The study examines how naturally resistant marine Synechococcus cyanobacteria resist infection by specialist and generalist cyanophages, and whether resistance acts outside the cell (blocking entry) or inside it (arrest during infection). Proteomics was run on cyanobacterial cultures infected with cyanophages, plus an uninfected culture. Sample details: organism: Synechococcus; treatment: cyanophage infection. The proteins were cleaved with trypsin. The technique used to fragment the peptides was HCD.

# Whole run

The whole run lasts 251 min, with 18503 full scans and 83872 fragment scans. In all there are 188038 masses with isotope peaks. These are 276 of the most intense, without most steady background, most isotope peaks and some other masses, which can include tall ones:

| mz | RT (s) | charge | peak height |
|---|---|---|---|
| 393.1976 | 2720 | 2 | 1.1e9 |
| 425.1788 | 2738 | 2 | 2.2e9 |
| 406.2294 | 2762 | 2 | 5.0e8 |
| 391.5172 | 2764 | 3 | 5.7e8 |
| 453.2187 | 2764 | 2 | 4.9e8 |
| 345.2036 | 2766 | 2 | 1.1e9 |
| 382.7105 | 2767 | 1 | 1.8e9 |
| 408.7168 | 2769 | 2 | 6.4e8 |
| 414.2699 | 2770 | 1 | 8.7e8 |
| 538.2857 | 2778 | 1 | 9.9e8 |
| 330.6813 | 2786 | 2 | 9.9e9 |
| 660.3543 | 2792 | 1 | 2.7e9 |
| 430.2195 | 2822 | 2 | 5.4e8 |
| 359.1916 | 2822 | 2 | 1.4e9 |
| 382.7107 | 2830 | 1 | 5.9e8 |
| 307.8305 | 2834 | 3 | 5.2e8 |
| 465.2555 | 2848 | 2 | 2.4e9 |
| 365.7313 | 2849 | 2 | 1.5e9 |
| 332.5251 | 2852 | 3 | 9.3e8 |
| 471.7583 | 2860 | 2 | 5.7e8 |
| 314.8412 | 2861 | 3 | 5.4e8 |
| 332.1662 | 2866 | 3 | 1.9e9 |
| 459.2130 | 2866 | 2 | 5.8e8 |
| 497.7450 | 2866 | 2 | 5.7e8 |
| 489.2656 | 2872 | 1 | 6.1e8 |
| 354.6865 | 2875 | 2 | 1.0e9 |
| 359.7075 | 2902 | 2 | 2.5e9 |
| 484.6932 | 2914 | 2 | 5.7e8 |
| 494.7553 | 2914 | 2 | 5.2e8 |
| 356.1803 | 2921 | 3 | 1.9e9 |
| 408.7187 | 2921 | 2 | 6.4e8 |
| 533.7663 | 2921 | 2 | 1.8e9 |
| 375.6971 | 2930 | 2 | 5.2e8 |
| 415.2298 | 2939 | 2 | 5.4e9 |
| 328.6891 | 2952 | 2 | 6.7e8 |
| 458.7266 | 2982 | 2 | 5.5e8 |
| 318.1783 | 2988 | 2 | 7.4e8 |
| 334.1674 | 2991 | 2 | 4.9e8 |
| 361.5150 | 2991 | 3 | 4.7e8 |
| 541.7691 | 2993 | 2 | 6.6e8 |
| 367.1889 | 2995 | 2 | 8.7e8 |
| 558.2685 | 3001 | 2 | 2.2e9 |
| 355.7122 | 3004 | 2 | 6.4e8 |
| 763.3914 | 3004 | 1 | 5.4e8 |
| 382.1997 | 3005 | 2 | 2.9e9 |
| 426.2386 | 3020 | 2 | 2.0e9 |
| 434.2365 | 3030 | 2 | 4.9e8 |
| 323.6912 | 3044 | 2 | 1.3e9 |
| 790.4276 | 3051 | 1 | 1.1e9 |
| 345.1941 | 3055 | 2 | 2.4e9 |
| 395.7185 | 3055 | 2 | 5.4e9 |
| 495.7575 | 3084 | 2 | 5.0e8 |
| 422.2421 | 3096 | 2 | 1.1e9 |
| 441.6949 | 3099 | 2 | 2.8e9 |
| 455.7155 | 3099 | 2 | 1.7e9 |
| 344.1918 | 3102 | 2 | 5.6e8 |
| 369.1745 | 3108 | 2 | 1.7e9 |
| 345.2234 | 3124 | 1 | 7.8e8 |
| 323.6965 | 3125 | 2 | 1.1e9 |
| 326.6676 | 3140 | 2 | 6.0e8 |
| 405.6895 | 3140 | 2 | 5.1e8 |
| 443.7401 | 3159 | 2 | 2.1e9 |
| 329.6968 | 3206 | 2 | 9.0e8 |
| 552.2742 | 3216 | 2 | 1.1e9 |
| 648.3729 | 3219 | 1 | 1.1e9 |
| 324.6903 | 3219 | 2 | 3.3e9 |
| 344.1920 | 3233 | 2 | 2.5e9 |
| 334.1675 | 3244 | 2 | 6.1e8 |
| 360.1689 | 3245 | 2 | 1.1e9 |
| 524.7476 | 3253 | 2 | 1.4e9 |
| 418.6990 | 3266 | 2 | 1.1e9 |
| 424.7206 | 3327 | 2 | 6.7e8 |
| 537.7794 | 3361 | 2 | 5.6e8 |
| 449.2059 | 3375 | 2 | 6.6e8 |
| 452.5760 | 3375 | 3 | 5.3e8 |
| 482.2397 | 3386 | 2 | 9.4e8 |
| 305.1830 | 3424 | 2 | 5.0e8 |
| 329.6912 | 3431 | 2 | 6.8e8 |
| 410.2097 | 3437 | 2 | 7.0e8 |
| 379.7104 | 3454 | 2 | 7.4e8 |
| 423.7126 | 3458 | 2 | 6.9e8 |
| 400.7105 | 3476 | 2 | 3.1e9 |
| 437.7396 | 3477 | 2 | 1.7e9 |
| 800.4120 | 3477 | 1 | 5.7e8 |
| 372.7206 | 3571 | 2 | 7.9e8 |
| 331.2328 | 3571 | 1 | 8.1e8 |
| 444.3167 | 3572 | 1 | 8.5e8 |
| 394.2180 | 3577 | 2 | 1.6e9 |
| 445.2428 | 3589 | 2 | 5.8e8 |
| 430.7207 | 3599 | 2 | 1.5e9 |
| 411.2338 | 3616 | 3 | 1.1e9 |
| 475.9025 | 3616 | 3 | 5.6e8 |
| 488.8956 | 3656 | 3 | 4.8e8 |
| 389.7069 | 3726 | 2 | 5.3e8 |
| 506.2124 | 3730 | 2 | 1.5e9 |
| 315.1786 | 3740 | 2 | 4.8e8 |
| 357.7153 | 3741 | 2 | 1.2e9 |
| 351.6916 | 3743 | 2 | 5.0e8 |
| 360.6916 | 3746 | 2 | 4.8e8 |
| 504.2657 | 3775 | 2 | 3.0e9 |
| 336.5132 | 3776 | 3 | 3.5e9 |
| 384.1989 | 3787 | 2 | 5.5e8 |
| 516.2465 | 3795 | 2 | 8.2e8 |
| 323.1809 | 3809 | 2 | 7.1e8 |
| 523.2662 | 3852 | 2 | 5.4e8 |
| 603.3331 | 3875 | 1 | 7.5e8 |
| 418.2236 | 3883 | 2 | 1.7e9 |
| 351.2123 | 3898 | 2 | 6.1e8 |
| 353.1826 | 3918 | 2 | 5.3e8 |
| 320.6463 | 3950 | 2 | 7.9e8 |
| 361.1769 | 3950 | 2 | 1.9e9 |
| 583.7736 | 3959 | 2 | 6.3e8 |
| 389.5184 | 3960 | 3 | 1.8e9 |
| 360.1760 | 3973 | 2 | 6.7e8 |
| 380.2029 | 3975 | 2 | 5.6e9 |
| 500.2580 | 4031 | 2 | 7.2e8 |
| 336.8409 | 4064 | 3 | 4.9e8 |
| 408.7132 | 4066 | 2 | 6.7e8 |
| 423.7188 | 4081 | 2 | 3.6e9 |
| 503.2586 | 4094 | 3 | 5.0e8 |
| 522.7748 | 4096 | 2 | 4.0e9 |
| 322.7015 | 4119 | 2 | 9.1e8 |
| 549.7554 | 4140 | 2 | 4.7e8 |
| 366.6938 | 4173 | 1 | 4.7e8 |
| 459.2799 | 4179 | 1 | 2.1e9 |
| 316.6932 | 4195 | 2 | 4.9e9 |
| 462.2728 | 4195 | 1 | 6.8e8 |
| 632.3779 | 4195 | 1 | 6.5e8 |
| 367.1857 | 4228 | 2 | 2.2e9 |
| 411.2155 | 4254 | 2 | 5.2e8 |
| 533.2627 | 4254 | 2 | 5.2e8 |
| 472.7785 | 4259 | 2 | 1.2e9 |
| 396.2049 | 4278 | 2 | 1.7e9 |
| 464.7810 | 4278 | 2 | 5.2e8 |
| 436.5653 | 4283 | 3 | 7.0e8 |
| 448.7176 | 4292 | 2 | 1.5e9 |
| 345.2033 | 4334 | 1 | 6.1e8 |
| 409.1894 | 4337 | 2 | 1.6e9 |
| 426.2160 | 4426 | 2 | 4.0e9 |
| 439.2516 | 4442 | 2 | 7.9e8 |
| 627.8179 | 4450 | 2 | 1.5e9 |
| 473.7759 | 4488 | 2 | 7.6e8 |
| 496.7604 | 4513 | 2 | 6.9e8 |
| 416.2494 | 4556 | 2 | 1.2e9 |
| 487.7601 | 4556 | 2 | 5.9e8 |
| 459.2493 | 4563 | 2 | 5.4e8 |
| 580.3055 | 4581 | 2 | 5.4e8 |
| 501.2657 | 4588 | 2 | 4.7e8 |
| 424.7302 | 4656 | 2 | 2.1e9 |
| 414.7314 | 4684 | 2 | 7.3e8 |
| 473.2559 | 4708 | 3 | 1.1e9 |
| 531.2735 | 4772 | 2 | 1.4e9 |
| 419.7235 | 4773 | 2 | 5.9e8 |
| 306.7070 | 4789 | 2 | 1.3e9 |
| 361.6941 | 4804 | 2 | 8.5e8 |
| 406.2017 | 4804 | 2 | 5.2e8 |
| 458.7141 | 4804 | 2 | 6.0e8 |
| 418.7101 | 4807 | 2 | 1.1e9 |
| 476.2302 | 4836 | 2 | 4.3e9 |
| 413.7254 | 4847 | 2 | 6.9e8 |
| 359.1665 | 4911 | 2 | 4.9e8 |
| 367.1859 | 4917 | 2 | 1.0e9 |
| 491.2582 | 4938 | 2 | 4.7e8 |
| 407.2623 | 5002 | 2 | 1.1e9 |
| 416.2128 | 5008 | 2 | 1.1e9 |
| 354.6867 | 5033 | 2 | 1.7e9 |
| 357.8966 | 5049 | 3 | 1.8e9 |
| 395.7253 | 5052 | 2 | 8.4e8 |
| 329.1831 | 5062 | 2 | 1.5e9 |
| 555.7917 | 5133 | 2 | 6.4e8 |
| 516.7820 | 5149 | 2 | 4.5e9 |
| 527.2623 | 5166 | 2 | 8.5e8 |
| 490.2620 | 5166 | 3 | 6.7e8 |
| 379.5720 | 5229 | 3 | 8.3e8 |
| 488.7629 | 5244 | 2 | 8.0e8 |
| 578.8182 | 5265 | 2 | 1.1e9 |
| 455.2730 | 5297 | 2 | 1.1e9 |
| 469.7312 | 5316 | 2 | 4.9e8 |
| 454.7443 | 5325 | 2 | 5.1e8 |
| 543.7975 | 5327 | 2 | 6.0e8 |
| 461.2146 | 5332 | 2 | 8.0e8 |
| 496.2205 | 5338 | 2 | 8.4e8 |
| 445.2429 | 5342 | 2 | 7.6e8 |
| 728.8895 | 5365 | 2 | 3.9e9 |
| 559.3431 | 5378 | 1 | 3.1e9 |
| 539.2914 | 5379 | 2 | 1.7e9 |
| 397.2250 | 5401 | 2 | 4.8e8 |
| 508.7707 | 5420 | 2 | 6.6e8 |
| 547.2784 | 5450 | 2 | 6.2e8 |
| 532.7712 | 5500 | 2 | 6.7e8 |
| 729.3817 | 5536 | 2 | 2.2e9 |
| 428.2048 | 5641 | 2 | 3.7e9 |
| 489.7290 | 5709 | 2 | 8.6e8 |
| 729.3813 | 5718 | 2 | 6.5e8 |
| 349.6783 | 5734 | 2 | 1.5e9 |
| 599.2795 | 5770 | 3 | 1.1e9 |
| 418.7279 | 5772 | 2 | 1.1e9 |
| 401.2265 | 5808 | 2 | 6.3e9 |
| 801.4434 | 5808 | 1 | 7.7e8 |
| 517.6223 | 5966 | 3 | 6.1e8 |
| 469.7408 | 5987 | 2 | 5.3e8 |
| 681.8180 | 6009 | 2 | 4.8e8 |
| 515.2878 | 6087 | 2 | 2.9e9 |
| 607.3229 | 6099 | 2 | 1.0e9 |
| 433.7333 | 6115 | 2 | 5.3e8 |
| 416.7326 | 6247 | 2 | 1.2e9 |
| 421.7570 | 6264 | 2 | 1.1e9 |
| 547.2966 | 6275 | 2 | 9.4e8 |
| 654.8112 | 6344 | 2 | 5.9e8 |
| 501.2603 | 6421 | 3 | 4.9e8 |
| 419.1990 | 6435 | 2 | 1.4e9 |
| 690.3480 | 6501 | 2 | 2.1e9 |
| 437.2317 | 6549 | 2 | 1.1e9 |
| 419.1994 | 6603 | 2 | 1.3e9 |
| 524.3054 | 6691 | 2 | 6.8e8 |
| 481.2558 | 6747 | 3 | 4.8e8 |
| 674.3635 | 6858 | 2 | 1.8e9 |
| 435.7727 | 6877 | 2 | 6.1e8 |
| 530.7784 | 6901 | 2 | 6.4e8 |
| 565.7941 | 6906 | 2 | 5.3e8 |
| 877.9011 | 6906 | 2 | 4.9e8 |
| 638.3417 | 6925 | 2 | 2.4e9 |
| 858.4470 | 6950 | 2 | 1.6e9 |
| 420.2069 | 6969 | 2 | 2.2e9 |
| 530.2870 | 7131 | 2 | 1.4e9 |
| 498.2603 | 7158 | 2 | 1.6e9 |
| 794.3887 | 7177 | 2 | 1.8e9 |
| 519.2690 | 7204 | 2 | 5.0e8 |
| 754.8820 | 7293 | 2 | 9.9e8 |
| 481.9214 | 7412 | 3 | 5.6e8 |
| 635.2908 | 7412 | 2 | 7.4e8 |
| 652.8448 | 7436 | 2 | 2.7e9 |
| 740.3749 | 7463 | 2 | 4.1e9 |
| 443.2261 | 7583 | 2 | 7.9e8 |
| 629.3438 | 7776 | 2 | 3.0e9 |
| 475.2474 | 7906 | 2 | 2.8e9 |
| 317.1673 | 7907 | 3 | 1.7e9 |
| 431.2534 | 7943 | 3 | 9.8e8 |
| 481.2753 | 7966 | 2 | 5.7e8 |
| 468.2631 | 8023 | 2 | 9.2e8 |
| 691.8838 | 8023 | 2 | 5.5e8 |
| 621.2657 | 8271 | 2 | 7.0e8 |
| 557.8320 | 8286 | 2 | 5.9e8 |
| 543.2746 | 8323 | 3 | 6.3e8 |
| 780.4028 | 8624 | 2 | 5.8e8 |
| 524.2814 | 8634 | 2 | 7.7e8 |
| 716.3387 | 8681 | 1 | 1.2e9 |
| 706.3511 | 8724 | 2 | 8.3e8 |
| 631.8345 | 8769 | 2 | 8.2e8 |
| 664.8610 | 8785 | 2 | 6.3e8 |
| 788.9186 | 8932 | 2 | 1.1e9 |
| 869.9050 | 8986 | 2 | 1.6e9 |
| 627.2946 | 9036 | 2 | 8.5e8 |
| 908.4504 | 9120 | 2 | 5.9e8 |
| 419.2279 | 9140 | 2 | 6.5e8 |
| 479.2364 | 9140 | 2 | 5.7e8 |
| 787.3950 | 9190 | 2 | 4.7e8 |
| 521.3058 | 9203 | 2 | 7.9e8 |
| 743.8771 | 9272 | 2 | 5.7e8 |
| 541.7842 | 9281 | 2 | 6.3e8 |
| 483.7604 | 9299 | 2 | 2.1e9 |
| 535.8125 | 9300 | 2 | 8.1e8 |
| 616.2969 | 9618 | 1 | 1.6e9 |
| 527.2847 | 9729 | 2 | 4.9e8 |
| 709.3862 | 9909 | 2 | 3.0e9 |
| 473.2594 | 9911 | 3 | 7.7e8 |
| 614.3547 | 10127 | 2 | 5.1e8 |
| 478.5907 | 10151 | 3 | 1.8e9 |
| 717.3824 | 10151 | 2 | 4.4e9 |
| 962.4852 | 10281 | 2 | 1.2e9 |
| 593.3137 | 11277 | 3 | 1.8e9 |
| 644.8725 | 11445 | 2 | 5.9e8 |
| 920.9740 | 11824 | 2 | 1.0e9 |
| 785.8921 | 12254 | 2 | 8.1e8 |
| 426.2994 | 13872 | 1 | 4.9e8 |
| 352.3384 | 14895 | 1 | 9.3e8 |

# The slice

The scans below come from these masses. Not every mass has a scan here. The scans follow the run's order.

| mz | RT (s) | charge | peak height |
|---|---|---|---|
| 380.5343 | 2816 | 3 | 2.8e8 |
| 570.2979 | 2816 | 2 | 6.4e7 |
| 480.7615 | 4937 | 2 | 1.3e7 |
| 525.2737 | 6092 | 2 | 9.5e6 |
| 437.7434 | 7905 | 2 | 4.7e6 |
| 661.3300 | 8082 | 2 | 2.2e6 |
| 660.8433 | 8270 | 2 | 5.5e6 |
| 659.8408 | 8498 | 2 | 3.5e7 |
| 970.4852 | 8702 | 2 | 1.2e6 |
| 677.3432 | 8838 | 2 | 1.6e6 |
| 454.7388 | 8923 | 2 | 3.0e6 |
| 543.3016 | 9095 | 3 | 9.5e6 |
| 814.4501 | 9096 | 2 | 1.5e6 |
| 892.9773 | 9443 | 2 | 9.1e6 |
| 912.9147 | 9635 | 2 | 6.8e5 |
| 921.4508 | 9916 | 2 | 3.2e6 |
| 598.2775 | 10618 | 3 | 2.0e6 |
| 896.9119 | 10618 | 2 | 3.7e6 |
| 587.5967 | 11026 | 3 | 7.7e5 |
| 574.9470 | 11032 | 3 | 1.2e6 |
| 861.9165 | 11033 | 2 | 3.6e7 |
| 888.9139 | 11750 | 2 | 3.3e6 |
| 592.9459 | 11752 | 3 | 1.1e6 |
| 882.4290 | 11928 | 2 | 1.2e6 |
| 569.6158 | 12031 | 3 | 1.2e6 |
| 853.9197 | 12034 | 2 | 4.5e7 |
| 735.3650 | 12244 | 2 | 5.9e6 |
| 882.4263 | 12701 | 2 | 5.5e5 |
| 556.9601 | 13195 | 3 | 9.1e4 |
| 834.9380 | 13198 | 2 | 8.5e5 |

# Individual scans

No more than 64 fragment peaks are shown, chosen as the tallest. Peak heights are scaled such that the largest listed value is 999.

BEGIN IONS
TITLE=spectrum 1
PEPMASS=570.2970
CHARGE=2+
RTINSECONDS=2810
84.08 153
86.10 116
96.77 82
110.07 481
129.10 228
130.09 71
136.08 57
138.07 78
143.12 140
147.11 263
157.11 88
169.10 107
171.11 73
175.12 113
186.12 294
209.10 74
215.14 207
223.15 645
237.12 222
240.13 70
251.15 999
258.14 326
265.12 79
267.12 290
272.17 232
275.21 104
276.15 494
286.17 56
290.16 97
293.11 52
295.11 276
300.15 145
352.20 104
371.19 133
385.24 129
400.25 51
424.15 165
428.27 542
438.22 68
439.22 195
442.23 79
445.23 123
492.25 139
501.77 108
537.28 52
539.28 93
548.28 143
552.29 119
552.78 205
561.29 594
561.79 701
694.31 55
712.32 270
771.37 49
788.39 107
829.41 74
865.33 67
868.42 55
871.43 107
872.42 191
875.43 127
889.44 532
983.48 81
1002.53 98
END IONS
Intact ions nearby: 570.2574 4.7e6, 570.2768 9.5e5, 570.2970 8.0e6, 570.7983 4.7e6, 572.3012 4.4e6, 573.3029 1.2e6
Annotated peaks:
* 175.12 = y1 +R
* 272.17 = y2 +P
* 428.27 = y3 +R
* 788.39 = y7
* 889.44 = y8 +T
* 445.23 = y8++
* 1002.53 = y9 +L
* 501.77 = y9++
* 251.15 = b2 +HL
* 352.20 = b3 +T
* 712.32 = b7
* 868.42 = b8 +R
* 157.11 = y1-H2O
* 771.37 = y7-NH3
* 871.43 = y8-H2O
* 872.42 = y8-NH3
* 492.25 = b5-H2O
* 694.31 = b7-H2O
* 223.15 = a2
* 561.29 = prec-H2O++
* 561.79 = prec-NH3++
* 215.14 = internal LT
* 86.10 = immonium L/I
* 110.07 = immonium H
Sequence: HLTGTSDRPR (confidence 0.99)

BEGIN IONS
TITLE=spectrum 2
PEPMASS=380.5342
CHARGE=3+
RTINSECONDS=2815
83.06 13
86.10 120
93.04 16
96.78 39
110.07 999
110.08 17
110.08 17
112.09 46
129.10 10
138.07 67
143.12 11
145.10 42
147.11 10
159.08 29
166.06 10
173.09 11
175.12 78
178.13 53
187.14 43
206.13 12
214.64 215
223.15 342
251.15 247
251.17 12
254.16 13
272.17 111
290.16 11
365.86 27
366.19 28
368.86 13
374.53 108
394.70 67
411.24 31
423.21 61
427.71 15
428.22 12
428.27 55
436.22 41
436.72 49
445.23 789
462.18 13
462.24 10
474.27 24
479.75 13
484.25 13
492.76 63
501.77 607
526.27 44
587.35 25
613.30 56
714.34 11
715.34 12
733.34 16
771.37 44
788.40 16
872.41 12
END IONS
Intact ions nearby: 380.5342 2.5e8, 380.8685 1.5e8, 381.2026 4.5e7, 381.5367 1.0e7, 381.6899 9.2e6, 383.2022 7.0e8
Same neutral mass as scan 1, in a different charge state and at about the same time. Recurring here: that scan's b2, y1, y2, y3, y7, y8++ and y9++.
Annotated peaks:
* 175.12 = y1 +R
* 272.17 = y2 +P
* 428.27 = y3 +R
* 214.64 = y3++
* 366.19 = y6++ +TSD
* 788.40 = y7 +G
* 394.70 = y7++
* 445.23 = y8++ +T
* 501.77 = y9++ +L
* 251.15 = b2 +HL
* 254.16 = y2-H2O
* 411.24 = y3-NH3
* 206.13 = y3-NH3++
* 526.27 = y4-NH3
* 613.30 = y5-NH3
* 714.34 = y6-NH3
* 771.37 = y7-NH3
* 872.41 = y8-NH3
* 436.22 = y8-H2O++
* 492.76 = y9-H2O++
* 223.15 = a2
* 374.53 = prec-H2O+++
* 159.08 = internal TG
* 86.10 = immonium L/I
* 110.07 = immonium H
* 112.09 = immonium R-NH3
Sequence: HLTGTSDRPR (confidence 0.99)

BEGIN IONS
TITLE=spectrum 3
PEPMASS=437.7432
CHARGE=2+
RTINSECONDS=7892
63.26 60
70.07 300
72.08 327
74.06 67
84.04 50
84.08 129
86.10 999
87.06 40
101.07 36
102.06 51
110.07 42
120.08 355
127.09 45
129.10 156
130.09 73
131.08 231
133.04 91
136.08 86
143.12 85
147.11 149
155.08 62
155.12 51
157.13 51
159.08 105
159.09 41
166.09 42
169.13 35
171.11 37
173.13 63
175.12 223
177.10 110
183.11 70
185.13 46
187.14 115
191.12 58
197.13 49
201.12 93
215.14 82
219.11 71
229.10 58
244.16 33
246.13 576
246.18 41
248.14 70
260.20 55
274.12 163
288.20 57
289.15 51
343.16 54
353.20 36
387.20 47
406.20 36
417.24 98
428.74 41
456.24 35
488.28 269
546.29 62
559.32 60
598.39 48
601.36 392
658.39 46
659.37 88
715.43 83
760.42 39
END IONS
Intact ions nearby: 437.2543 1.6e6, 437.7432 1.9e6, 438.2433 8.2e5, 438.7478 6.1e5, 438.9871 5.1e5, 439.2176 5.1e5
Annotated peaks:
* 175.12 = y1 +R
* 417.24 = y3 +LE
* 488.28 = y4 +A
* 601.36 = y5 +L
* 274.12 = b2 +C(cam)L
* 387.20 = b3 +L
* 133.04 = a1
* 246.13 = a2
* 428.74 = prec-H2O++
* 84.04 = immonium E-H2O
* 86.10 = immonium L/I
* 102.06 = immonium E
Sequence: C(cam)LLALER (confidence 0.95)

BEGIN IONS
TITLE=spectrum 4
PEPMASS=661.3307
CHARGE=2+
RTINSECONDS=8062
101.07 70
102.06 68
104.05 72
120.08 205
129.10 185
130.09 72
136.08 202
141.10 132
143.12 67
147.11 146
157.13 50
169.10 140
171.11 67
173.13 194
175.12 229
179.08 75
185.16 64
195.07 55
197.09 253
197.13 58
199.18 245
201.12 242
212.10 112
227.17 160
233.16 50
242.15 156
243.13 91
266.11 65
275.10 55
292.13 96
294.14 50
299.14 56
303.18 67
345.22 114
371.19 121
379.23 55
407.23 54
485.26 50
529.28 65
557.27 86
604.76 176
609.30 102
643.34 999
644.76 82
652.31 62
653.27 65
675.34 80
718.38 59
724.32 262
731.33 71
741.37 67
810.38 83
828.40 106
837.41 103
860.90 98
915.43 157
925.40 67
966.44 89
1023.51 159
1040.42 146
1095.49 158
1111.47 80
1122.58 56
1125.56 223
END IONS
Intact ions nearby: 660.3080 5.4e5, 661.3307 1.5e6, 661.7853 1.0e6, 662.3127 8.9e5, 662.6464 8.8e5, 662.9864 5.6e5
Annotated peaks:
* 175.12 = y1 +R
* 609.30 = y5
* 724.32 = y6 +N(deam)
* 837.41 = y7 +L
* 966.44 = y8 +E
* 1095.49 = y9 +E
* 227.17 = b2 +LL
* 485.26 = b4 +EE
* 199.18 = a2
* 102.06 = immonium E
* 136.08 = immonium Y
Sequence: LLEELN(deam)SSPYR (confidence 0.99)

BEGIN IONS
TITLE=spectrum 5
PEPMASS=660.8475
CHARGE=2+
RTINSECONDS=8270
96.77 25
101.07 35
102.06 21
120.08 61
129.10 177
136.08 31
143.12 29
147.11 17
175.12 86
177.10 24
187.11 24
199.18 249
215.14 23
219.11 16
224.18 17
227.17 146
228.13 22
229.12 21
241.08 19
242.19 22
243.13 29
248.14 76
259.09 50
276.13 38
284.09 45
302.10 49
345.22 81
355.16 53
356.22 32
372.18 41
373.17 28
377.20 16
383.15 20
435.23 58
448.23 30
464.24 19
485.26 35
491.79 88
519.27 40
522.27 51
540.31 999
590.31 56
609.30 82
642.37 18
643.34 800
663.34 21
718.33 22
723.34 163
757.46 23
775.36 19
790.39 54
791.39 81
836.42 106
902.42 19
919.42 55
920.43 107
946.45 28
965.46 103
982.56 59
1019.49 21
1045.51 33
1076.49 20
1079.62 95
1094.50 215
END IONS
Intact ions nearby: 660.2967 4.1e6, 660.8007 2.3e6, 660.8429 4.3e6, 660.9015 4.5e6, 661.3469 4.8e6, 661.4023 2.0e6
Compared with scan 4, this peptide measures about 0.97 Da lighter. Recurring here: that scan's b2, b4, y1 and y5. Moved by the same mass: scan 4's y6 to 723.34, y7 to 836.42, y8 to 965.46, y9 to 1094.50.
Annotated peaks:
* 175.12 = y1 +R
* 435.23 = y3 +PY
* 522.27 = y4 +S
* 609.30 = y5 +S
* 723.34 = y6 +N
* 836.42 = y7 +L
* 965.46 = y8 +E
* 1094.50 = y9 +E
* 227.17 = b2 +LL
* 356.22 = b3 +E
* 485.26 = b4 +E
* 1076.49 = y9-H2O
* 199.18 = a2
* 372.18 = internal LEE
* 102.06 = immonium E
* 136.08 = immonium Y
Sequence: LLEELNSSPYR (confidence 0.90)
Probable co-eluting peptide: EGDVEEAAAAAMR/2 at m/z 660.30, with b3 302.10, y3 377.20, y4 448.23, y5 519.27, y6 590.31, y8 790.39, y9 919.42

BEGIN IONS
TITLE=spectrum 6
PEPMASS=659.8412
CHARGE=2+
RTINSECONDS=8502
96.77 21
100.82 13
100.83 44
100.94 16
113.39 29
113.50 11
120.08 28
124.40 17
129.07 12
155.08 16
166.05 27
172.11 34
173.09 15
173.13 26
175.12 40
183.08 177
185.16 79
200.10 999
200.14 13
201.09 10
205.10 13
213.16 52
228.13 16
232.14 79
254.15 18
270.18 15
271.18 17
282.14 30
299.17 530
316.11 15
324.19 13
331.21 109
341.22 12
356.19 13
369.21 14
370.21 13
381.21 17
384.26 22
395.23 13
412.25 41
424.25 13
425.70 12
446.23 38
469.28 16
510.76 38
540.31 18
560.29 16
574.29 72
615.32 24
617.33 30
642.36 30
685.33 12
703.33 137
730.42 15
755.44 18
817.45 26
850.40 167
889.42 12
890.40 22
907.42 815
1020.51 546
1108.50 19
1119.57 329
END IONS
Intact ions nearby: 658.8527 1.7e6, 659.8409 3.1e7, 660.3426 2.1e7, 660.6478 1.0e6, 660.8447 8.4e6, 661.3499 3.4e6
Annotated peaks:
* 175.12 = y1 +R
* 232.14 = y2 +G
* 331.21 = y3 +V
* 446.23 = y4 +D
* 574.29 = y5 +Q
* 703.33 = y6 +E
* 850.40 = y7 +F
* 425.70 = y7++
* 907.42 = y8 +G
* 1020.51 = y9 +L
* 510.76 = y9++
* 1119.57 = y10 +V
* 560.29 = y10++
* 200.10 = b2 +AQ
* 299.17 = b3 +V
* 412.25 = b4 +L
* 469.28 = b5 +G
* 685.33 = y6-H2O
* 889.42 = y8-H2O
* 890.40 = y8-NH3
* 615.32 = y11-H2O++
* 183.08 = b2-NH3
* 282.14 = b3-NH3
* 395.23 = b4-NH3
* 172.11 = a2
* 271.18 = a3
* 384.26 = a4
* 185.16 = internal VL-CO
* 200.14 = internal QV-CO
* 205.10 = internal GF
* 213.16 = internal VL
* 228.13 = internal QV
* 270.18 = internal VLG
* 341.22 = internal QVL
* 120.08 = immonium F
Sequence: AQVLGFEQDVGR (confidence 0.99)

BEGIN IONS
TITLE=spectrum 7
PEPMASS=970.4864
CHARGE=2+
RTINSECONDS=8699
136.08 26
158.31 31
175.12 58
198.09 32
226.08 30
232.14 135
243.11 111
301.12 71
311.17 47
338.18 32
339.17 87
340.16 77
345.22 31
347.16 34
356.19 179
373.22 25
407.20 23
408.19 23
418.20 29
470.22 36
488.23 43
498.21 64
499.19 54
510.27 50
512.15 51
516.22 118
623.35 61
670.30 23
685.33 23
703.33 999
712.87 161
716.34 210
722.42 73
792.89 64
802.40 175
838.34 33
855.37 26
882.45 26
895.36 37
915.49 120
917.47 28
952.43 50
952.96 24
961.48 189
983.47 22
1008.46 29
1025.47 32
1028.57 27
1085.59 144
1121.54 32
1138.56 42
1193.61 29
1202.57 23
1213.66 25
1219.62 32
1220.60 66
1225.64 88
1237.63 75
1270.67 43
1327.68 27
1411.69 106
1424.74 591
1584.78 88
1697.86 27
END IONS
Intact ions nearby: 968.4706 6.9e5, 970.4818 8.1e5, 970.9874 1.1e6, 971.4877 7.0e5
Annotated peaks:
* 175.12 = y1 +R
* 232.14 = y2 +G
* 347.16 = y3 +D
* 418.20 = y4 +A
* 703.33 = y7 +PST
* 802.40 = y8 +V
* 915.49 = y9 +L
* 1028.57 = y10 +L
* 1085.59 = y11 +G
* 1270.67 = y13 +GQ
* 1327.68 = y14 +G
* 1424.74 = y15 +P
* 712.87 = y15++
* 1584.78 = y16 +C(cam)
* 792.89 = y16++
* 1697.86 = y17 +L
* 243.11 = b2 +QN
* 356.19 = b3 +L
* 516.22 = b4 +C(cam)
* 670.30 = b6 +PG
* 855.37 = b8 +GQ
* 1025.47 = b10 +GL
* 1138.56 = b11 +L
* 1237.63 = b12 +V
* 685.33 = y7-H2O
* 226.08 = b2-NH3
* 338.18 = b3-H2O
* 339.17 = b3-NH3
* 498.21 = b4-H2O
* 499.19 = b4-NH3
* 838.34 = b8-NH3
* 895.36 = b9-NH3
* 1008.46 = b10-NH3
* 1121.54 = b11-NH3
* 1219.62 = b12-H2O
* 1220.60 = b12-NH3
* 488.23 = a4
* 961.48 = prec-H2O++
* 340.16 = internal PGGQ
* 510.27 = internal PGGQGL
Sequence: QNLC(cam)PGGQGLLVPSTADGR (confidence 0.99)

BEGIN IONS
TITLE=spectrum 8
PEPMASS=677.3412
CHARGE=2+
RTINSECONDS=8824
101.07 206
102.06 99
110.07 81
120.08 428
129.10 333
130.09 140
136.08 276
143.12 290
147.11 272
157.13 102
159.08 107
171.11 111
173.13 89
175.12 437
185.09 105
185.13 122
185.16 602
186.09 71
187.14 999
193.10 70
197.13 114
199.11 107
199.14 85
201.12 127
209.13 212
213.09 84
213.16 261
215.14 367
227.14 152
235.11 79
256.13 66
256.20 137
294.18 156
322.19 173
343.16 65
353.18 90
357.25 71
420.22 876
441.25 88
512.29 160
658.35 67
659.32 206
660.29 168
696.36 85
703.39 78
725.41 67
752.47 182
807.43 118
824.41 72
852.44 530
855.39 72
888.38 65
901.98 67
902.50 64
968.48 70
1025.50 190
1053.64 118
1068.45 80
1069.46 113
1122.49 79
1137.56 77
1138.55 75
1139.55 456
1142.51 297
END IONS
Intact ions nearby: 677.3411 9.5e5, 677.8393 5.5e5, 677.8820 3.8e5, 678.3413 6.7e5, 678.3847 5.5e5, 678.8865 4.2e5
Annotated peaks:
* 147.11 = y1 +K
* 294.18 = y2 +F
* 441.25 = y3 +F
* 512.29 = y4 +A
* 968.48 = y8
* 1025.50 = y9 +G
* 1139.55 = y10 +N
* 215.14 = b2 +TL
* 129.10 = y1-H2O
* 130.09 = y1-NH3
* 197.13 = b2-H2O
* 187.14 = a2
* 101.07 = immonium Q
* 120.08 = immonium F
Sequence: TLNGDQNVAFFK (confidence 0.99)

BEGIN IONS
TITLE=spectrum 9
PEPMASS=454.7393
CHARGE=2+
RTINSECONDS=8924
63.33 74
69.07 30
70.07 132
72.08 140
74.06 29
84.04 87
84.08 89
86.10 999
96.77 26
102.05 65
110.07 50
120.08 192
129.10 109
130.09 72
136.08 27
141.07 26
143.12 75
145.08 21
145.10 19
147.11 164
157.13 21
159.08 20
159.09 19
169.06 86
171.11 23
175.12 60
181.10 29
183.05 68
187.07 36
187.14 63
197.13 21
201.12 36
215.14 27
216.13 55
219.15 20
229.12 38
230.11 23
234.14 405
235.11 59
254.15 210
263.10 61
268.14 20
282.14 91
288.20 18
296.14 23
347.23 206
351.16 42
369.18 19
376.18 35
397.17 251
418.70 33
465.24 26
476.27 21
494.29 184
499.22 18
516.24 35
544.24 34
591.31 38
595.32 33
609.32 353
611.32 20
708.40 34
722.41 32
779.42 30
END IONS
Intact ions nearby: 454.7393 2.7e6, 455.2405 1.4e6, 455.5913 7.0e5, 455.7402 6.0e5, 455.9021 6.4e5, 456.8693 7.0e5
Annotated peaks:
* 147.11 = y1 +K
* 234.14 = y2 +S
* 347.23 = y3 +L
* 494.29 = y4 +F
* 609.32 = y5 +D
* 722.41 = y6 +I
* 779.42 = y7 +G
* 187.07 = b2 +EG
* 129.10 = y1-H2O
* 130.09 = y1-NH3
* 216.13 = y2-H2O
* 591.31 = y5-H2O
* 169.06 = b2-H2O
* 282.14 = b3-H2O
* 397.17 = b4-H2O
* 544.24 = b5-H2O
* 102.05 = a1
* 159.08 = a2
* 143.12 = internal GI-CO
* 171.11 = internal GI
* 201.12 = internal LS
* 229.12 = internal ID
* 235.11 = internal DF-CO
* 263.10 = internal DF
* 376.18 = internal IDF
* 84.04 = immonium E-H2O
* 84.08 = immonium K-NH3
* 86.10 = immonium L/I
* 120.08 = immonium F
Sequence: EGIDFLSK (confidence 0.99)

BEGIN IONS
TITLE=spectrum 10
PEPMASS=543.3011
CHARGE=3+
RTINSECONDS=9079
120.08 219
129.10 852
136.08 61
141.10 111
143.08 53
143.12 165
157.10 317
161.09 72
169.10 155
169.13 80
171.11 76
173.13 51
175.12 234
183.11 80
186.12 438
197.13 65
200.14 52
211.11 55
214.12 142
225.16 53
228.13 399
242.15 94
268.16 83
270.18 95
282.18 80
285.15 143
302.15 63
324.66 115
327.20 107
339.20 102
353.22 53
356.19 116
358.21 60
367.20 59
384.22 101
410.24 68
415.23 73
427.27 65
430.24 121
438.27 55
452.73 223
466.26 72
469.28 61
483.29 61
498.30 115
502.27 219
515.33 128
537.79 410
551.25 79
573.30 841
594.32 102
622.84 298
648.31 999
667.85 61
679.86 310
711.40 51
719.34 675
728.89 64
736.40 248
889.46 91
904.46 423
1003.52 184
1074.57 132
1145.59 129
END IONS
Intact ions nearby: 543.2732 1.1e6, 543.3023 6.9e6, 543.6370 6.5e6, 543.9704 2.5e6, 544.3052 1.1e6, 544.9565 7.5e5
Annotated peaks:
* 175.12 = y1 +R
* 648.31 = y6
* 324.66 = y6++
* 719.34 = y7 +A
* 904.46 = y8 +K(cam)
* 452.73 = y8++
* 1003.52 = y9 +V
* 502.27 = y9++
* 1074.57 = y10 +A
* 537.79 = y10++
* 1145.59 = y11 +A
* 573.30 = y11++
* 622.84 = y12++ +V
* 679.86 = y13++ +N
* 736.40 = y14++ +L
* 157.10 = b2 +GV
* 270.18 = b3 +L
* 384.22 = b4 +N
* 483.29 = b5 +V
* 367.20 = b4-NH3
* 466.26 = b5-NH3
* 129.10 = a2
* 141.10 = internal AP-CO
* 143.08 = internal AA
* 143.12 = internal VA-CO
* 169.10 = internal AP
* 171.11 = internal VA
* 186.12 = internal NV-CO
* 200.14 = internal LN-CO
* 214.12 = internal NV
* 228.13 = internal LN
* 242.15 = internal VAA
* 285.15 = internal NVA
* 302.15 = internal PGF
* 327.20 = internal VLN
* 356.19 = internal NVAA
* 427.27 = internal AAVK(cam)
* 120.08 = immonium F
Sequence: GVLNVAAVK(cam)APGFGDR (confidence 0.90)

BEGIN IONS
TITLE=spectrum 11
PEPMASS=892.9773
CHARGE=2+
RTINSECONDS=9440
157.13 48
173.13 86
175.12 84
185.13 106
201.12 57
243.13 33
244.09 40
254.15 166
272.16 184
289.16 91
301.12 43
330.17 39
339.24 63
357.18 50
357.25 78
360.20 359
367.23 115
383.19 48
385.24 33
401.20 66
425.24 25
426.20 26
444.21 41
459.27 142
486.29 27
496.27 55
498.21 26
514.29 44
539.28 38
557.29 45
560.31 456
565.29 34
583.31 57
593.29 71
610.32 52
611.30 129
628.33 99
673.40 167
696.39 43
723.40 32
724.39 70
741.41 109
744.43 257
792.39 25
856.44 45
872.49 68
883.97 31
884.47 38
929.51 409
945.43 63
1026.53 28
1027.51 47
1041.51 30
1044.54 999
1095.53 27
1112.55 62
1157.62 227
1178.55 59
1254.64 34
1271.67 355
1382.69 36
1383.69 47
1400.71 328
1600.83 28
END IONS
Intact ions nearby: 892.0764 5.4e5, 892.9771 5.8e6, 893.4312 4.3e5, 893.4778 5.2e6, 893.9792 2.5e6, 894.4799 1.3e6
Annotated peaks: no ion series assigned
Sequence: not identified

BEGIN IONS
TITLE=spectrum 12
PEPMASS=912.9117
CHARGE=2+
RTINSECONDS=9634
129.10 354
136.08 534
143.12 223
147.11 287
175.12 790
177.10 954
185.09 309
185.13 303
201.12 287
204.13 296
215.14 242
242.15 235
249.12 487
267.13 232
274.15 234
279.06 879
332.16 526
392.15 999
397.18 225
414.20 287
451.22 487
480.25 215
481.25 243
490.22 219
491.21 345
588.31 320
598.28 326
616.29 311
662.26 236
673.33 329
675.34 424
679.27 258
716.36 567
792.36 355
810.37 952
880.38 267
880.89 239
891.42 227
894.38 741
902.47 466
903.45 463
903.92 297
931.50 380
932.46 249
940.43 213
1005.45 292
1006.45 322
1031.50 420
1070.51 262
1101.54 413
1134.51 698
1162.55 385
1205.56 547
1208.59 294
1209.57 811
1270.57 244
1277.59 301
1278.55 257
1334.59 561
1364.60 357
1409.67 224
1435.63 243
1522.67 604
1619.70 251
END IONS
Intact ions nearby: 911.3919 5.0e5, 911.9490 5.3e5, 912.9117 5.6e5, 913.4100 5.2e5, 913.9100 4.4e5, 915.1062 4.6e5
Annotated peaks:
* 175.12 = y1 +R
* 679.27 = y5
* 792.36 = y6 +L
* 891.42 = y7 +V
* 1006.45 = y8 +D
* 1134.51 = y10 +GA
* 1205.56 = y11 +A
* 1334.59 = y12 +E
* 279.06 = b2 +DM(diox)
* 392.15 = b3 +L
* 491.21 = b4 +V
* 662.26 = y5-NH3
Sequence: DM(diox)LVEAGADVLDNQM(ox)R (confidence 0.85); alternatively anything else (confidence 0.15)

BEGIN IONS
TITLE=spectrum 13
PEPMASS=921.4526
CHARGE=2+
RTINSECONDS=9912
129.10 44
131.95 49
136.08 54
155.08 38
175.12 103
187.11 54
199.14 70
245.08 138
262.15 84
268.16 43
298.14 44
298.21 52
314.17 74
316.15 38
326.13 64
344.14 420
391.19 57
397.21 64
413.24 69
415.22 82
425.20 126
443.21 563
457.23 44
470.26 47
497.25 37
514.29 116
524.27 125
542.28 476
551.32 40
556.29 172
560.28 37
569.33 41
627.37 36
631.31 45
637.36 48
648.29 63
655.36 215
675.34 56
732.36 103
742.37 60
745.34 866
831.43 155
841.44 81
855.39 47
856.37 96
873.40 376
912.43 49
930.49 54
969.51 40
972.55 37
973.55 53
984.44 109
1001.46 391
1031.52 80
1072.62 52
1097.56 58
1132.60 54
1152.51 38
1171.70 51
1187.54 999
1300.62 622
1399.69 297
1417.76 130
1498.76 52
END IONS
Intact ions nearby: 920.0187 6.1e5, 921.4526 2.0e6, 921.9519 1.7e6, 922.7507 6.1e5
Annotated peaks:
* 175.12 = y1 +R
* 262.15 = y2 +S
* 391.19 = y3 +E
* 648.29 = y6 +GAE
* 745.34 = y7 +P
* 873.40 = y8 +Q
* 1001.46 = y9 +Q
* 1187.54 = y10 +W
* 1300.62 = y11 +I
* 1399.69 = y12 +V
* 1498.76 = y13 +V
* 245.08 = b2 +ED
* 344.14 = b3 +V
* 443.21 = b4 +V
* 542.28 = b5 +V
* 655.36 = b6 +I
* 841.44 = b7 +W
* 1097.56 = b9 +QQ
* 855.39 = y8-H2O
* 856.37 = y8-NH3
* 984.44 = y9-NH3
* 326.13 = b3-H2O
* 425.20 = b4-H2O
* 524.27 = b5-H2O
* 637.36 = b6-H2O
* 316.15 = a3
* 415.22 = a4
* 514.29 = a5
* 627.37 = a6
* 155.08 = internal PG
* 199.14 = internal VV
* 298.21 = internal VVV
* 314.17 = internal DVV
* 413.24 = internal DVVV
Sequence: EDVVVIWQQPGAEESR (confidence 0.99)

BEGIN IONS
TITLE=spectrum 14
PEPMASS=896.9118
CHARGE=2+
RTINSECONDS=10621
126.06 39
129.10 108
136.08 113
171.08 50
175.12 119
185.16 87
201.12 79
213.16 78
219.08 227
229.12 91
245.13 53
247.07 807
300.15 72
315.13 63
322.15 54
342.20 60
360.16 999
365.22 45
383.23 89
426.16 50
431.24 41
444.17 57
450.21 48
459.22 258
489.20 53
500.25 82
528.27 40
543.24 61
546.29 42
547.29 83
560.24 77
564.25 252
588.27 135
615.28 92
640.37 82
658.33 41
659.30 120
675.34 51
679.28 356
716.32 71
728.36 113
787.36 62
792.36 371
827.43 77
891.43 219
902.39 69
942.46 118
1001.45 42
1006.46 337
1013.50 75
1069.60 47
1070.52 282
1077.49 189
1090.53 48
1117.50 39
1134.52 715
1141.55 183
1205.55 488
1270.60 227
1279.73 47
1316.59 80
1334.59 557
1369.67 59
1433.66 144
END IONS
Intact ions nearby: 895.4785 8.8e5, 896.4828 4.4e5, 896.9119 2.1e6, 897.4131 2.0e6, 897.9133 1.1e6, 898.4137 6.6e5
Against scan 12, this peptide measures about 32.00 Da lighter. The peaks in common include that scan's y1, y5, y6, y7, y8, y10, y11 and y12. Moved by the same mass: that scan's b4 to 459.22.
Annotated peaks:
* 175.12 = y1 +R
* 322.15 = y2 +M(ox)
* 450.21 = y3 +Q
* 564.25 = y4 +N
* 679.28 = y5 +D
* 792.36 = y6 +L
* 891.43 = y7 +V
* 1006.46 = y8 +D
* 1077.49 = y9 +A
* 1134.52 = y10 +G
* 1205.55 = y11 +A
* 1334.59 = y12 +E
* 1433.66 = y13 +V
* 247.07 = b2 +DM
* 360.16 = b3 +L
* 459.22 = b4 +V
* 588.27 = b5 +E
* 659.30 = b6 +A
* 716.32 = b7 +G
* 787.36 = b8 +A
* 902.39 = b9 +D
* 1001.45 = b10 +V
* 500.25 = y4-CH4SO
* 615.28 = y5-CH4SO
* 728.36 = y6-CH4SO
* 827.43 = y7-CH4SO
* 942.46 = y8-CH4SO
* 1013.50 = y9-CH4SO
* 1070.52 = y10-CH4SO
* 1117.50 = y10-NH3
* 1141.55 = y11-CH4SO
* 1270.60 = y12-CH4SO
* 1316.59 = y12-H2O
* 1369.67 = y13-CH4SO
* 219.08 = a2
* 185.16 = internal LV-CO
* 201.12 = internal VE-CO
* 213.16 = internal LV
* 229.12 = internal VE
* 245.13 = internal ML
* 300.15 = internal VEA
* 342.20 = internal LVE
Sequence: DMLVEAGADVLDNQM(ox)R (confidence 0.99)

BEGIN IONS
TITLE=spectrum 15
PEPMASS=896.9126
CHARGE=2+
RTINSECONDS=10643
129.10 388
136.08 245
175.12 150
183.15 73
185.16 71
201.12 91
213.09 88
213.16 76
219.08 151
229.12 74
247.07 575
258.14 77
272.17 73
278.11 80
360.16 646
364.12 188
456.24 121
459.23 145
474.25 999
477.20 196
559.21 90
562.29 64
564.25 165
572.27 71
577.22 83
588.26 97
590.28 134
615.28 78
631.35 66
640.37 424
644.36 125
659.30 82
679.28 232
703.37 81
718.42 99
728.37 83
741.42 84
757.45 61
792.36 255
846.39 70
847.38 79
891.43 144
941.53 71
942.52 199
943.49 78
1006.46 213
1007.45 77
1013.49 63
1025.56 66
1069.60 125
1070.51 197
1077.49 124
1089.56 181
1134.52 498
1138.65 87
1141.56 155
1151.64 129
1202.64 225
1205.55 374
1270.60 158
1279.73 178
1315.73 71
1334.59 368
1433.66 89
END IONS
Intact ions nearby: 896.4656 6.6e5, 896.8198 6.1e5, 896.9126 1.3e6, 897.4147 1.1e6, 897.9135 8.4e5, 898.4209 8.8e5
The same precursor as scan 14 and at about the same time. Recurring here: that scan's y6, y7, y8, y9, y10, y11, y12 and y13.
Annotated peaks:
* 175.12 = y1 +R
* 564.25 = y4 +NQM(ox)
* 679.28 = y5 +D
* 792.36 = y6 +L
* 891.43 = y7 +V
* 1006.46 = y8 +D
* 1077.49 = y9 +A
* 1134.52 = y10 +G
* 1205.55 = y11 +A
* 1334.59 = y12 +E
* 1433.66 = y13 +V
* 247.07 = b2 +DM
* 360.16 = b3 +L
* 459.23 = b4 +V
* 588.26 = b5 +E
* 659.30 = b6 +A
* 615.28 = y5-CH4SO
* 728.37 = y6-CH4SO
* 1013.49 = y9-CH4SO
* 1070.51 = y10-CH4SO
* 1141.56 = y11-CH4SO
* 1270.60 = y12-CH4SO
* 219.08 = a2
Sequence: DMLVEAGADVLDNQM(ox)R (confidence 0.99)
Probable co-eluting peptide: SEM(ox)LLLM(ox)GQLGIPTEK/2 at m/z 896.46, with b3 364.12, y4 474.25, b4 477.20, b5 590.28, y9 942.52, y10 1089.56, y11 1202.64

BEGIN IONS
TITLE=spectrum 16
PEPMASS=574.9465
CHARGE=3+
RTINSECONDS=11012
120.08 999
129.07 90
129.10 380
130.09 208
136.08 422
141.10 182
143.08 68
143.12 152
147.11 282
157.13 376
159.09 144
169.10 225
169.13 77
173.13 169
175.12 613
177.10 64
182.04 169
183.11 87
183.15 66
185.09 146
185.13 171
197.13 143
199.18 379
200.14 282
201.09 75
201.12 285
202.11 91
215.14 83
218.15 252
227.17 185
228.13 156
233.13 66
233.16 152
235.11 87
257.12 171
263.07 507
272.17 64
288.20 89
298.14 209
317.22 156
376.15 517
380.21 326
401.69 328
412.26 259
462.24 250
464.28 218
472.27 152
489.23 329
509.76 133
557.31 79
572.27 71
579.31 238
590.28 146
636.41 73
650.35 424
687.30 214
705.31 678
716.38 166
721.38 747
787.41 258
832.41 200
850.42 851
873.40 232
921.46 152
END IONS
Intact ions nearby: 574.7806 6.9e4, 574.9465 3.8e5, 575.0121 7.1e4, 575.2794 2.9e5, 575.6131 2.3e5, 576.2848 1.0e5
Annotated peaks:
* 147.11 = y1 +K
* 218.15 = y2 +A
* 317.22 = y3 +V
* 464.28 = y4 +F
* 579.31 = y5 +D
* 650.35 = y6 +A
* 721.38 = y7 +A
* 850.42 = y8 +E
* 921.46 = y9 +A
* 509.76 = y10++ +P
* 263.07 = b2 +DM(ox)
* 376.15 = b3 +L
* 489.23 = b4 +L
* 590.28 = b5 +T
* 705.31 = b6 +D
* 873.40 = b8 +PA
* 129.10 = y1-H2O
* 130.09 = y1-NH3
* 200.14 = y2-H2O
* 201.12 = y2-NH3
* 832.41 = y8-H2O
* 572.27 = b5-H2O
* 687.30 = b6-H2O
* 141.10 = internal PA-CO
* 143.08 = internal AA
* 169.10 = internal PA
* 197.13 = internal LT-H2O
* 199.18 = internal LL-CO
* 201.09 = internal AE
* 215.14 = internal LT
* 227.17 = internal LL
* 298.14 = internal PAE
* 120.08 = immonium F
Sequence: DM(ox)LLTDPAEAADFVAK (confidence 0.99)

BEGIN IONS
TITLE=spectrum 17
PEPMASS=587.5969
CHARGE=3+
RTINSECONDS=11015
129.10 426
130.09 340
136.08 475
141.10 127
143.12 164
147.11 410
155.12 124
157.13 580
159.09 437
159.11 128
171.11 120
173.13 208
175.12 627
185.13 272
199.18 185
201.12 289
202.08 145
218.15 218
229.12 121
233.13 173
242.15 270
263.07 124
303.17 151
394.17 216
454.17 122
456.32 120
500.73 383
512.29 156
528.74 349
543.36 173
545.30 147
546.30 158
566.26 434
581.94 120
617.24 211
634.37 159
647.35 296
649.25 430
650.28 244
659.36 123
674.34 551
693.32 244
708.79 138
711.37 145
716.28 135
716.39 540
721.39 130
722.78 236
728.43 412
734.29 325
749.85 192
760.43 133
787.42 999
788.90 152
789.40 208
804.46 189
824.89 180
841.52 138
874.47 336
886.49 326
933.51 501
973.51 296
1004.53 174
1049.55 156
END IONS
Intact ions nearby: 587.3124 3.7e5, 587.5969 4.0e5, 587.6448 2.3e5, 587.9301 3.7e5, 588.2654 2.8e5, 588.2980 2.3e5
Annotated peaks:
* 147.11 = y1 +K
* 218.15 = y2 +A
* 159.11 = y3++ +V
* 721.39 = y7
* 528.74 = y10++ +PAE(k)
* 693.32 = y13++ +LTD
* 749.85 = y14++ +L
* 263.07 = b2 +DM(ox)
* 129.10 = y1-H2O
* 130.09 = y1-NH3
* 201.12 = y2-NH3
* 566.26 = prec-CH4SO+++
Sequence: DM(ox)LLTDPAEAADFVAK + a potassium ion in place of a proton (+37.956 Da) (site open) (confidence 0.40); alternatively anything else (confidence 0.60)

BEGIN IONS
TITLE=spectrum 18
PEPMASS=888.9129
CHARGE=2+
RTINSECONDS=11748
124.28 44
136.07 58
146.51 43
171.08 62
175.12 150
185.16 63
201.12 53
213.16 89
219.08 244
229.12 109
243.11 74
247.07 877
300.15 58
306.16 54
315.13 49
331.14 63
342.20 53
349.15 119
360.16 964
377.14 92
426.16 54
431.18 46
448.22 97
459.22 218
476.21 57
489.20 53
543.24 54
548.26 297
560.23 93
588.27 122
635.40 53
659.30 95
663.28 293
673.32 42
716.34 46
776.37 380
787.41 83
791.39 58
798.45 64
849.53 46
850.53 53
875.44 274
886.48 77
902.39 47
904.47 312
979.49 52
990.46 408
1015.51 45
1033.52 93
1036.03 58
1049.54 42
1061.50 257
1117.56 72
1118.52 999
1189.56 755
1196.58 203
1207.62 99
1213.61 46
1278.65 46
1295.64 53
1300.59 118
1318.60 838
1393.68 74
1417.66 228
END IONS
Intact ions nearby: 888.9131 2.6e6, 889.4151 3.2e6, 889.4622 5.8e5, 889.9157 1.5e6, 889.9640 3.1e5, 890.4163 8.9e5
Against scan 14, this peptide measures about 16.00 Da lighter. Shared peaks include that scan's b2, b3, b4, b5, b6, b9 and y1. Moved by the same mass: that scan's y2 to 306.16, y4 to 548.26, y5 to 663.28, y6 to 776.37, y7 to 875.44.
Annotated peaks:
* 175.12 = y1 +R
* 306.16 = y2 +M
* 548.26 = y4 +NQ
* 663.28 = y5 +D
* 776.37 = y6 +L
* 875.44 = y7 +V
* 990.46 = y8 +D
* 1061.50 = y9 +A
* 1118.52 = y10 +G
* 1189.56 = y11 +A
* 1318.60 = y12 +E
* 1417.66 = y13 +V
* 247.07 = b2 +DM
* 360.16 = b3 +L
* 459.22 = b4 +V
* 588.27 = b5 +E
* 659.30 = b6 +A
* 902.39 = b9 +GAD
* 1300.59 = y12-H2O
* 219.08 = a2
* 185.16 = internal LV-CO
* 201.12 = internal VE-CO
* 213.16 = internal LV
* 229.12 = internal VE
* 243.11 = internal NQ
* 300.15 = internal VEA
* 342.20 = internal LVE
Sequence: DMLVEAGADVLDNQMR (confidence 0.99)
Probable co-eluting peptide: ALSIDAGTYVAGFSHLR/2 at m/z 889.47, with y7 787.41, y8 886.48, y11 1207.62, y12 1278.65, y13 1393.68

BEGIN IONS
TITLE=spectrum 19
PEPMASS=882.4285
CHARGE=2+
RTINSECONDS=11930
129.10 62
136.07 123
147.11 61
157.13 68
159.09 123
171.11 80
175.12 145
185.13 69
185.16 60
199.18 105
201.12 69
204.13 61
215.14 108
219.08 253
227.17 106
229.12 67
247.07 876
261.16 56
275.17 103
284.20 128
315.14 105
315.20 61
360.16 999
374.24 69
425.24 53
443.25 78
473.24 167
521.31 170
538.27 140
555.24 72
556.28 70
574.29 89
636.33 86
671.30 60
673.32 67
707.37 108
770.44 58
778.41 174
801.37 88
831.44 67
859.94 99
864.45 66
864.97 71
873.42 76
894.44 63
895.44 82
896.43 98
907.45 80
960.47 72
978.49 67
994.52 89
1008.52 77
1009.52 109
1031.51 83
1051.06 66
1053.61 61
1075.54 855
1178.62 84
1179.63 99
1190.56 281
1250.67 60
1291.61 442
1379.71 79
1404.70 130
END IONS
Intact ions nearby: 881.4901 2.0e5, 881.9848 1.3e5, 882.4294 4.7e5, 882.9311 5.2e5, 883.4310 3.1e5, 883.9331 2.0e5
Annotated peaks: no ion series assigned
Sequence: no confident match

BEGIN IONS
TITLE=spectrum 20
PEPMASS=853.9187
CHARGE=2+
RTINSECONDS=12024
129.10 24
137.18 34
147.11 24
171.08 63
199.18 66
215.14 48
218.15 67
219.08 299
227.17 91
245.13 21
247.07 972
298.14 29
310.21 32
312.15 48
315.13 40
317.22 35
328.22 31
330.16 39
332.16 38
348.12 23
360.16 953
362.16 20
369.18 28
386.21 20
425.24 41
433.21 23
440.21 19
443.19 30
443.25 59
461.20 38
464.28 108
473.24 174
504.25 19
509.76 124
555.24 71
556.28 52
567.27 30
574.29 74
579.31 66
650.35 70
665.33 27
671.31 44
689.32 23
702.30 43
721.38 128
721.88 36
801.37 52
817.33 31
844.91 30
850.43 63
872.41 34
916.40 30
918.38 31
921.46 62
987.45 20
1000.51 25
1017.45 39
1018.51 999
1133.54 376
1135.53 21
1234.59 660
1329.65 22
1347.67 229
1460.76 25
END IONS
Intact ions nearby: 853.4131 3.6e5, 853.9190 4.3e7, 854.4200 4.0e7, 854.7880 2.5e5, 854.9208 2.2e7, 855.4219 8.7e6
Against scan 16, this peptide measures about 15.99 Da lighter. Shared peaks include that scan's y3, y4, y5, y6, y7, y8, y9 and y10++. Shifted by that mass: scan 16's b2 to 247.07, b3 to 360.16, b4 to 473.24, b5 to 574.29, b6 to 689.32.
Annotated peaks:
* 147.11 = y1 +K
* 218.15 = y2 +A
* 317.22 = y3 +V
* 464.28 = y4 +F
* 579.31 = y5 +D
* 650.35 = y6 +A
* 721.38 = y7 +A
* 850.43 = y8 +E
* 921.46 = y9 +A
* 1018.51 = y10 +P
* 509.76 = y10++
* 1133.54 = y11 +D
* 567.27 = y11++
* 1234.59 = y12 +T
* 1347.67 = y13 +L
* 1460.76 = y14 +L
* 247.07 = b2 +DM
* 360.16 = b3 +L
* 473.24 = b4 +L
* 574.29 = b5 +T
* 689.32 = b6 +D
* 129.10 = y1-H2O
* 1000.51 = y10-H2O
* 1329.65 = y13-H2O
* 665.33 = y13-H2O++
* 721.88 = y14-H2O++
* 556.28 = b5-H2O
* 671.31 = b6-H2O
* 219.08 = a2
* 332.16 = a3
* 844.91 = prec-H2O++
* 199.18 = internal LL-CO
* 215.14 = internal LT
* 227.17 = internal LL
* 245.13 = internal ML
* 298.14 = internal PAE
* 310.21 = internal LLT-H2O
* 312.15 = internal LTD-H2O
* 328.22 = internal LLT
* 330.16 = internal LTD
* 369.18 = internal PAEA
* 433.21 = internal ADFV
* 440.21 = internal PAEAA
* 443.25 = internal LLTD
* 555.24 = internal PAEAAD
Sequence: DMLLTDPAEAADFVAK (confidence 0.99)

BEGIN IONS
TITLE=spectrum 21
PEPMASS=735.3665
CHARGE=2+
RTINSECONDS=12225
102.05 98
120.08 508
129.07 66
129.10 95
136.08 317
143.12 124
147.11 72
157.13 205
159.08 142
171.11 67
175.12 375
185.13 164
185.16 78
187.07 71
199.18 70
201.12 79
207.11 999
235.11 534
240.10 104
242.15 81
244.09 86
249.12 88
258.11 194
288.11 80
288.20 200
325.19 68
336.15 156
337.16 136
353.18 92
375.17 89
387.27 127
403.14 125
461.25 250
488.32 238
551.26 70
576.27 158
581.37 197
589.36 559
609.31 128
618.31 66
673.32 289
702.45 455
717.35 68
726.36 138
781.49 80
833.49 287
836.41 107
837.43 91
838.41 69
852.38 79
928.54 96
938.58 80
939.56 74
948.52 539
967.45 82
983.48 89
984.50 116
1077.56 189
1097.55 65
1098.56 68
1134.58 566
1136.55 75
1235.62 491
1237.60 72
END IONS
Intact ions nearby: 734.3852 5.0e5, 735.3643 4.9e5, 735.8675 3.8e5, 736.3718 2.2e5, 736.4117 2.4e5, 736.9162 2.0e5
Annotated peaks:
* 175.12 = y1 +R
* 288.20 = y2 +L
* 387.27 = y3 +V
* 488.32 = y4 +T
* 589.36 = y5 +T
* 702.45 = y6 +L
* 833.49 = y7 +M
* 948.52 = y8 +D
* 1077.56 = y9 +E
* 1134.58 = y10 +G
* 1235.62 = y11 +T
* 618.31 = y11++
* 235.11 = b2 +SF
* 336.15 = b3 +T
* 609.31 = y11-H2O++
* 375.17 = b4-H2O
* 207.11 = a2
* 726.36 = prec-H2O++
* 159.08 = internal TG
* 187.07 = internal GE
* 201.12 = internal TV
* 249.12 = internal FT
* 403.14 = internal TGED
* 102.05 = immonium E
* 120.08 = immonium F
Sequence: SFTGEDMLTTVLR (confidence 0.99)

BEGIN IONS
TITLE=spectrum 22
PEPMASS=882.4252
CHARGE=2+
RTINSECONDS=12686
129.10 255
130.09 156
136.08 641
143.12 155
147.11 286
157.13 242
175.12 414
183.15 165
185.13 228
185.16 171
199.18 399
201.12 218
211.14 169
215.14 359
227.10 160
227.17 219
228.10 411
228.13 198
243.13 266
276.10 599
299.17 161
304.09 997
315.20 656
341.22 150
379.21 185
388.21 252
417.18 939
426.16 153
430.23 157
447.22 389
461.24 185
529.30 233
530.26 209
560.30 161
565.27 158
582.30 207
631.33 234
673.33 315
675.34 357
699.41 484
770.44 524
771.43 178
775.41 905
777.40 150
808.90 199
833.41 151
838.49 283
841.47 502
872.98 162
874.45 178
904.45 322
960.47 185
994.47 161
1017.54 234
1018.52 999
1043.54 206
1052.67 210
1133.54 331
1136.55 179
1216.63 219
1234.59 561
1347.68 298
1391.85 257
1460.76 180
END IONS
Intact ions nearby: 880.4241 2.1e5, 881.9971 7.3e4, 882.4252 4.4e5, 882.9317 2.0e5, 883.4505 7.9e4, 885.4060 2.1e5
Annotated peaks:
* 147.11 = y1 +K
* 1018.52 = y10
* 1133.54 = y11 +D
* 1234.59 = y12 +T
* 1347.68 = y13 +L
* 1460.76 = y14 +L
* 304.09 = b2 +(cam)-DM
* 417.18 = b3 +L
* 530.26 = b4 +L
* 129.10 = y1-H2O
* 130.09 = y1-NH3
* 201.12 = y2-NH3
* 833.41 = y8-NH3
* 276.10 = a2
Sequence: (cam)-DMLLTDPAEAADFVAK (confidence 0.30); alternatively anything else (confidence 0.70)

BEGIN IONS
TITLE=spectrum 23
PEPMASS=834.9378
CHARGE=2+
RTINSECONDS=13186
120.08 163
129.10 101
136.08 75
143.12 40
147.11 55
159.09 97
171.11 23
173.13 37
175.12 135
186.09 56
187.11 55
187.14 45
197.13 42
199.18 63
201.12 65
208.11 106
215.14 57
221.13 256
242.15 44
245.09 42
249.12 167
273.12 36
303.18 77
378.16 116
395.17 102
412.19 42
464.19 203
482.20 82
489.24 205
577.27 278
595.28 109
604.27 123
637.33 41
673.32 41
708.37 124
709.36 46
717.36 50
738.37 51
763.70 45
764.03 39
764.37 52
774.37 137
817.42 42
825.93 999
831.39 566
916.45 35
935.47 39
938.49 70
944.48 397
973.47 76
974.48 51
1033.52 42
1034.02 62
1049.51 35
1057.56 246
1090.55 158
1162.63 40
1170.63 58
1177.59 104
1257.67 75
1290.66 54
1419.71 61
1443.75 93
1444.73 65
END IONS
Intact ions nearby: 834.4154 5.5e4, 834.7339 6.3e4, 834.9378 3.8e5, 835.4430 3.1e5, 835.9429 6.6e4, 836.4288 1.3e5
Annotated peaks:
* 175.12 = y1 +R
* 303.18 = y2 +Q
* 489.24 = y4 +GE
* 604.27 = y5 +N(deam)
* 717.36 = y6 +L
* 774.37 = y7 +G
* 831.39 = y8 +G
* 944.48 = y9 +L
* 1057.56 = y10 +L
* 1170.63 = y11 +L
* 1257.67 = y12 +S
* 1443.75 = y13 +W
* 412.19 = b3 +QPW
* 208.11 = b2-H2O
* 395.17 = b3-NH3
* 482.20 = b4-NH3
* 595.28 = b5-NH3
* 708.37 = b6-NH3
* 1162.63 = b11-H2O
* 825.93 = prec-H2O++
* 143.12 = internal LG-CO
* 171.11 = internal LG
* 173.13 = internal SL-CO
* 201.12 = internal SL
* 159.09 = immonium W
Sequence: QPWSLLLGGLN(deam)GEQR (confidence 0.99)

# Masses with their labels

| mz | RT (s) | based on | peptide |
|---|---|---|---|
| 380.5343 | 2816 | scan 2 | HLTGTSDRPR |
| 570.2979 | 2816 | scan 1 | HLTGTSDRPR |
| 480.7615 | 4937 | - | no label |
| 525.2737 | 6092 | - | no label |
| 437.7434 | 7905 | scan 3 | C(cam)LLALER |
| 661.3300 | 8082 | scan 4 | LLEELN(deam)SSPYR |
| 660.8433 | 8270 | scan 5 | LLEELNSSPYR |
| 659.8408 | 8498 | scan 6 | AQVLGFEQDVGR |
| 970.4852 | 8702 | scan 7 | QNLC(cam)PGGQGLLVPSTADGR |
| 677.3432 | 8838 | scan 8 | TLNGDQNVAFFK |
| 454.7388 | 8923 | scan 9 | EGIDFLSK |
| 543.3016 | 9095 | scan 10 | GVLNVAAVK(cam)APGFGDR |
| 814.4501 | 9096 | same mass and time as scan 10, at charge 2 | GVLNVAAVK(cam)APGFGDR |
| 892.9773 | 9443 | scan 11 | no label |
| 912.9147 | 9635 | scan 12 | DM(diox)LVEAGADVLDNQM(ox)R |
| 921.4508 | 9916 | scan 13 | EDVVVIWQQPGAEESR |
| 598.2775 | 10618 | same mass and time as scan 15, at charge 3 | DMLVEAGADVLDNQM(ox)R |
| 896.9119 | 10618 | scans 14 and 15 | DMLVEAGADVLDNQM(ox)R |
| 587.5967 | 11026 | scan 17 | DM(ox)LLTDPAEAADFVAK with a potassium ion in place of a proton (+37.956 Da) (unlocalised) (only a guess) |
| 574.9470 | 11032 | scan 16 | DM(ox)LLTDPAEAADFVAK |
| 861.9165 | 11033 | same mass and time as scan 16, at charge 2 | DM(ox)LLTDPAEAADFVAK |
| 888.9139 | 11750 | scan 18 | DMLVEAGADVLDNQMR |
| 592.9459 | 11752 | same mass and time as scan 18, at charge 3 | DMLVEAGADVLDNQMR |
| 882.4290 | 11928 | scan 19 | no label |
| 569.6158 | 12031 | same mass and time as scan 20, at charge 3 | DMLLTDPAEAADFVAK |
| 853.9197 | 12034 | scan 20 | DMLLTDPAEAADFVAK |
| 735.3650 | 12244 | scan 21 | SFTGEDMLTTVLR |
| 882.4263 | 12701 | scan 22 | (cam)-DMLLTDPAEAADFVAK (only a guess) |
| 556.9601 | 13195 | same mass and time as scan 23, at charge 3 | QPWSLLLGGLN(deam)GEQR |
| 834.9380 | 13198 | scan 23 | QPWSLLLGGLN(deam)GEQR |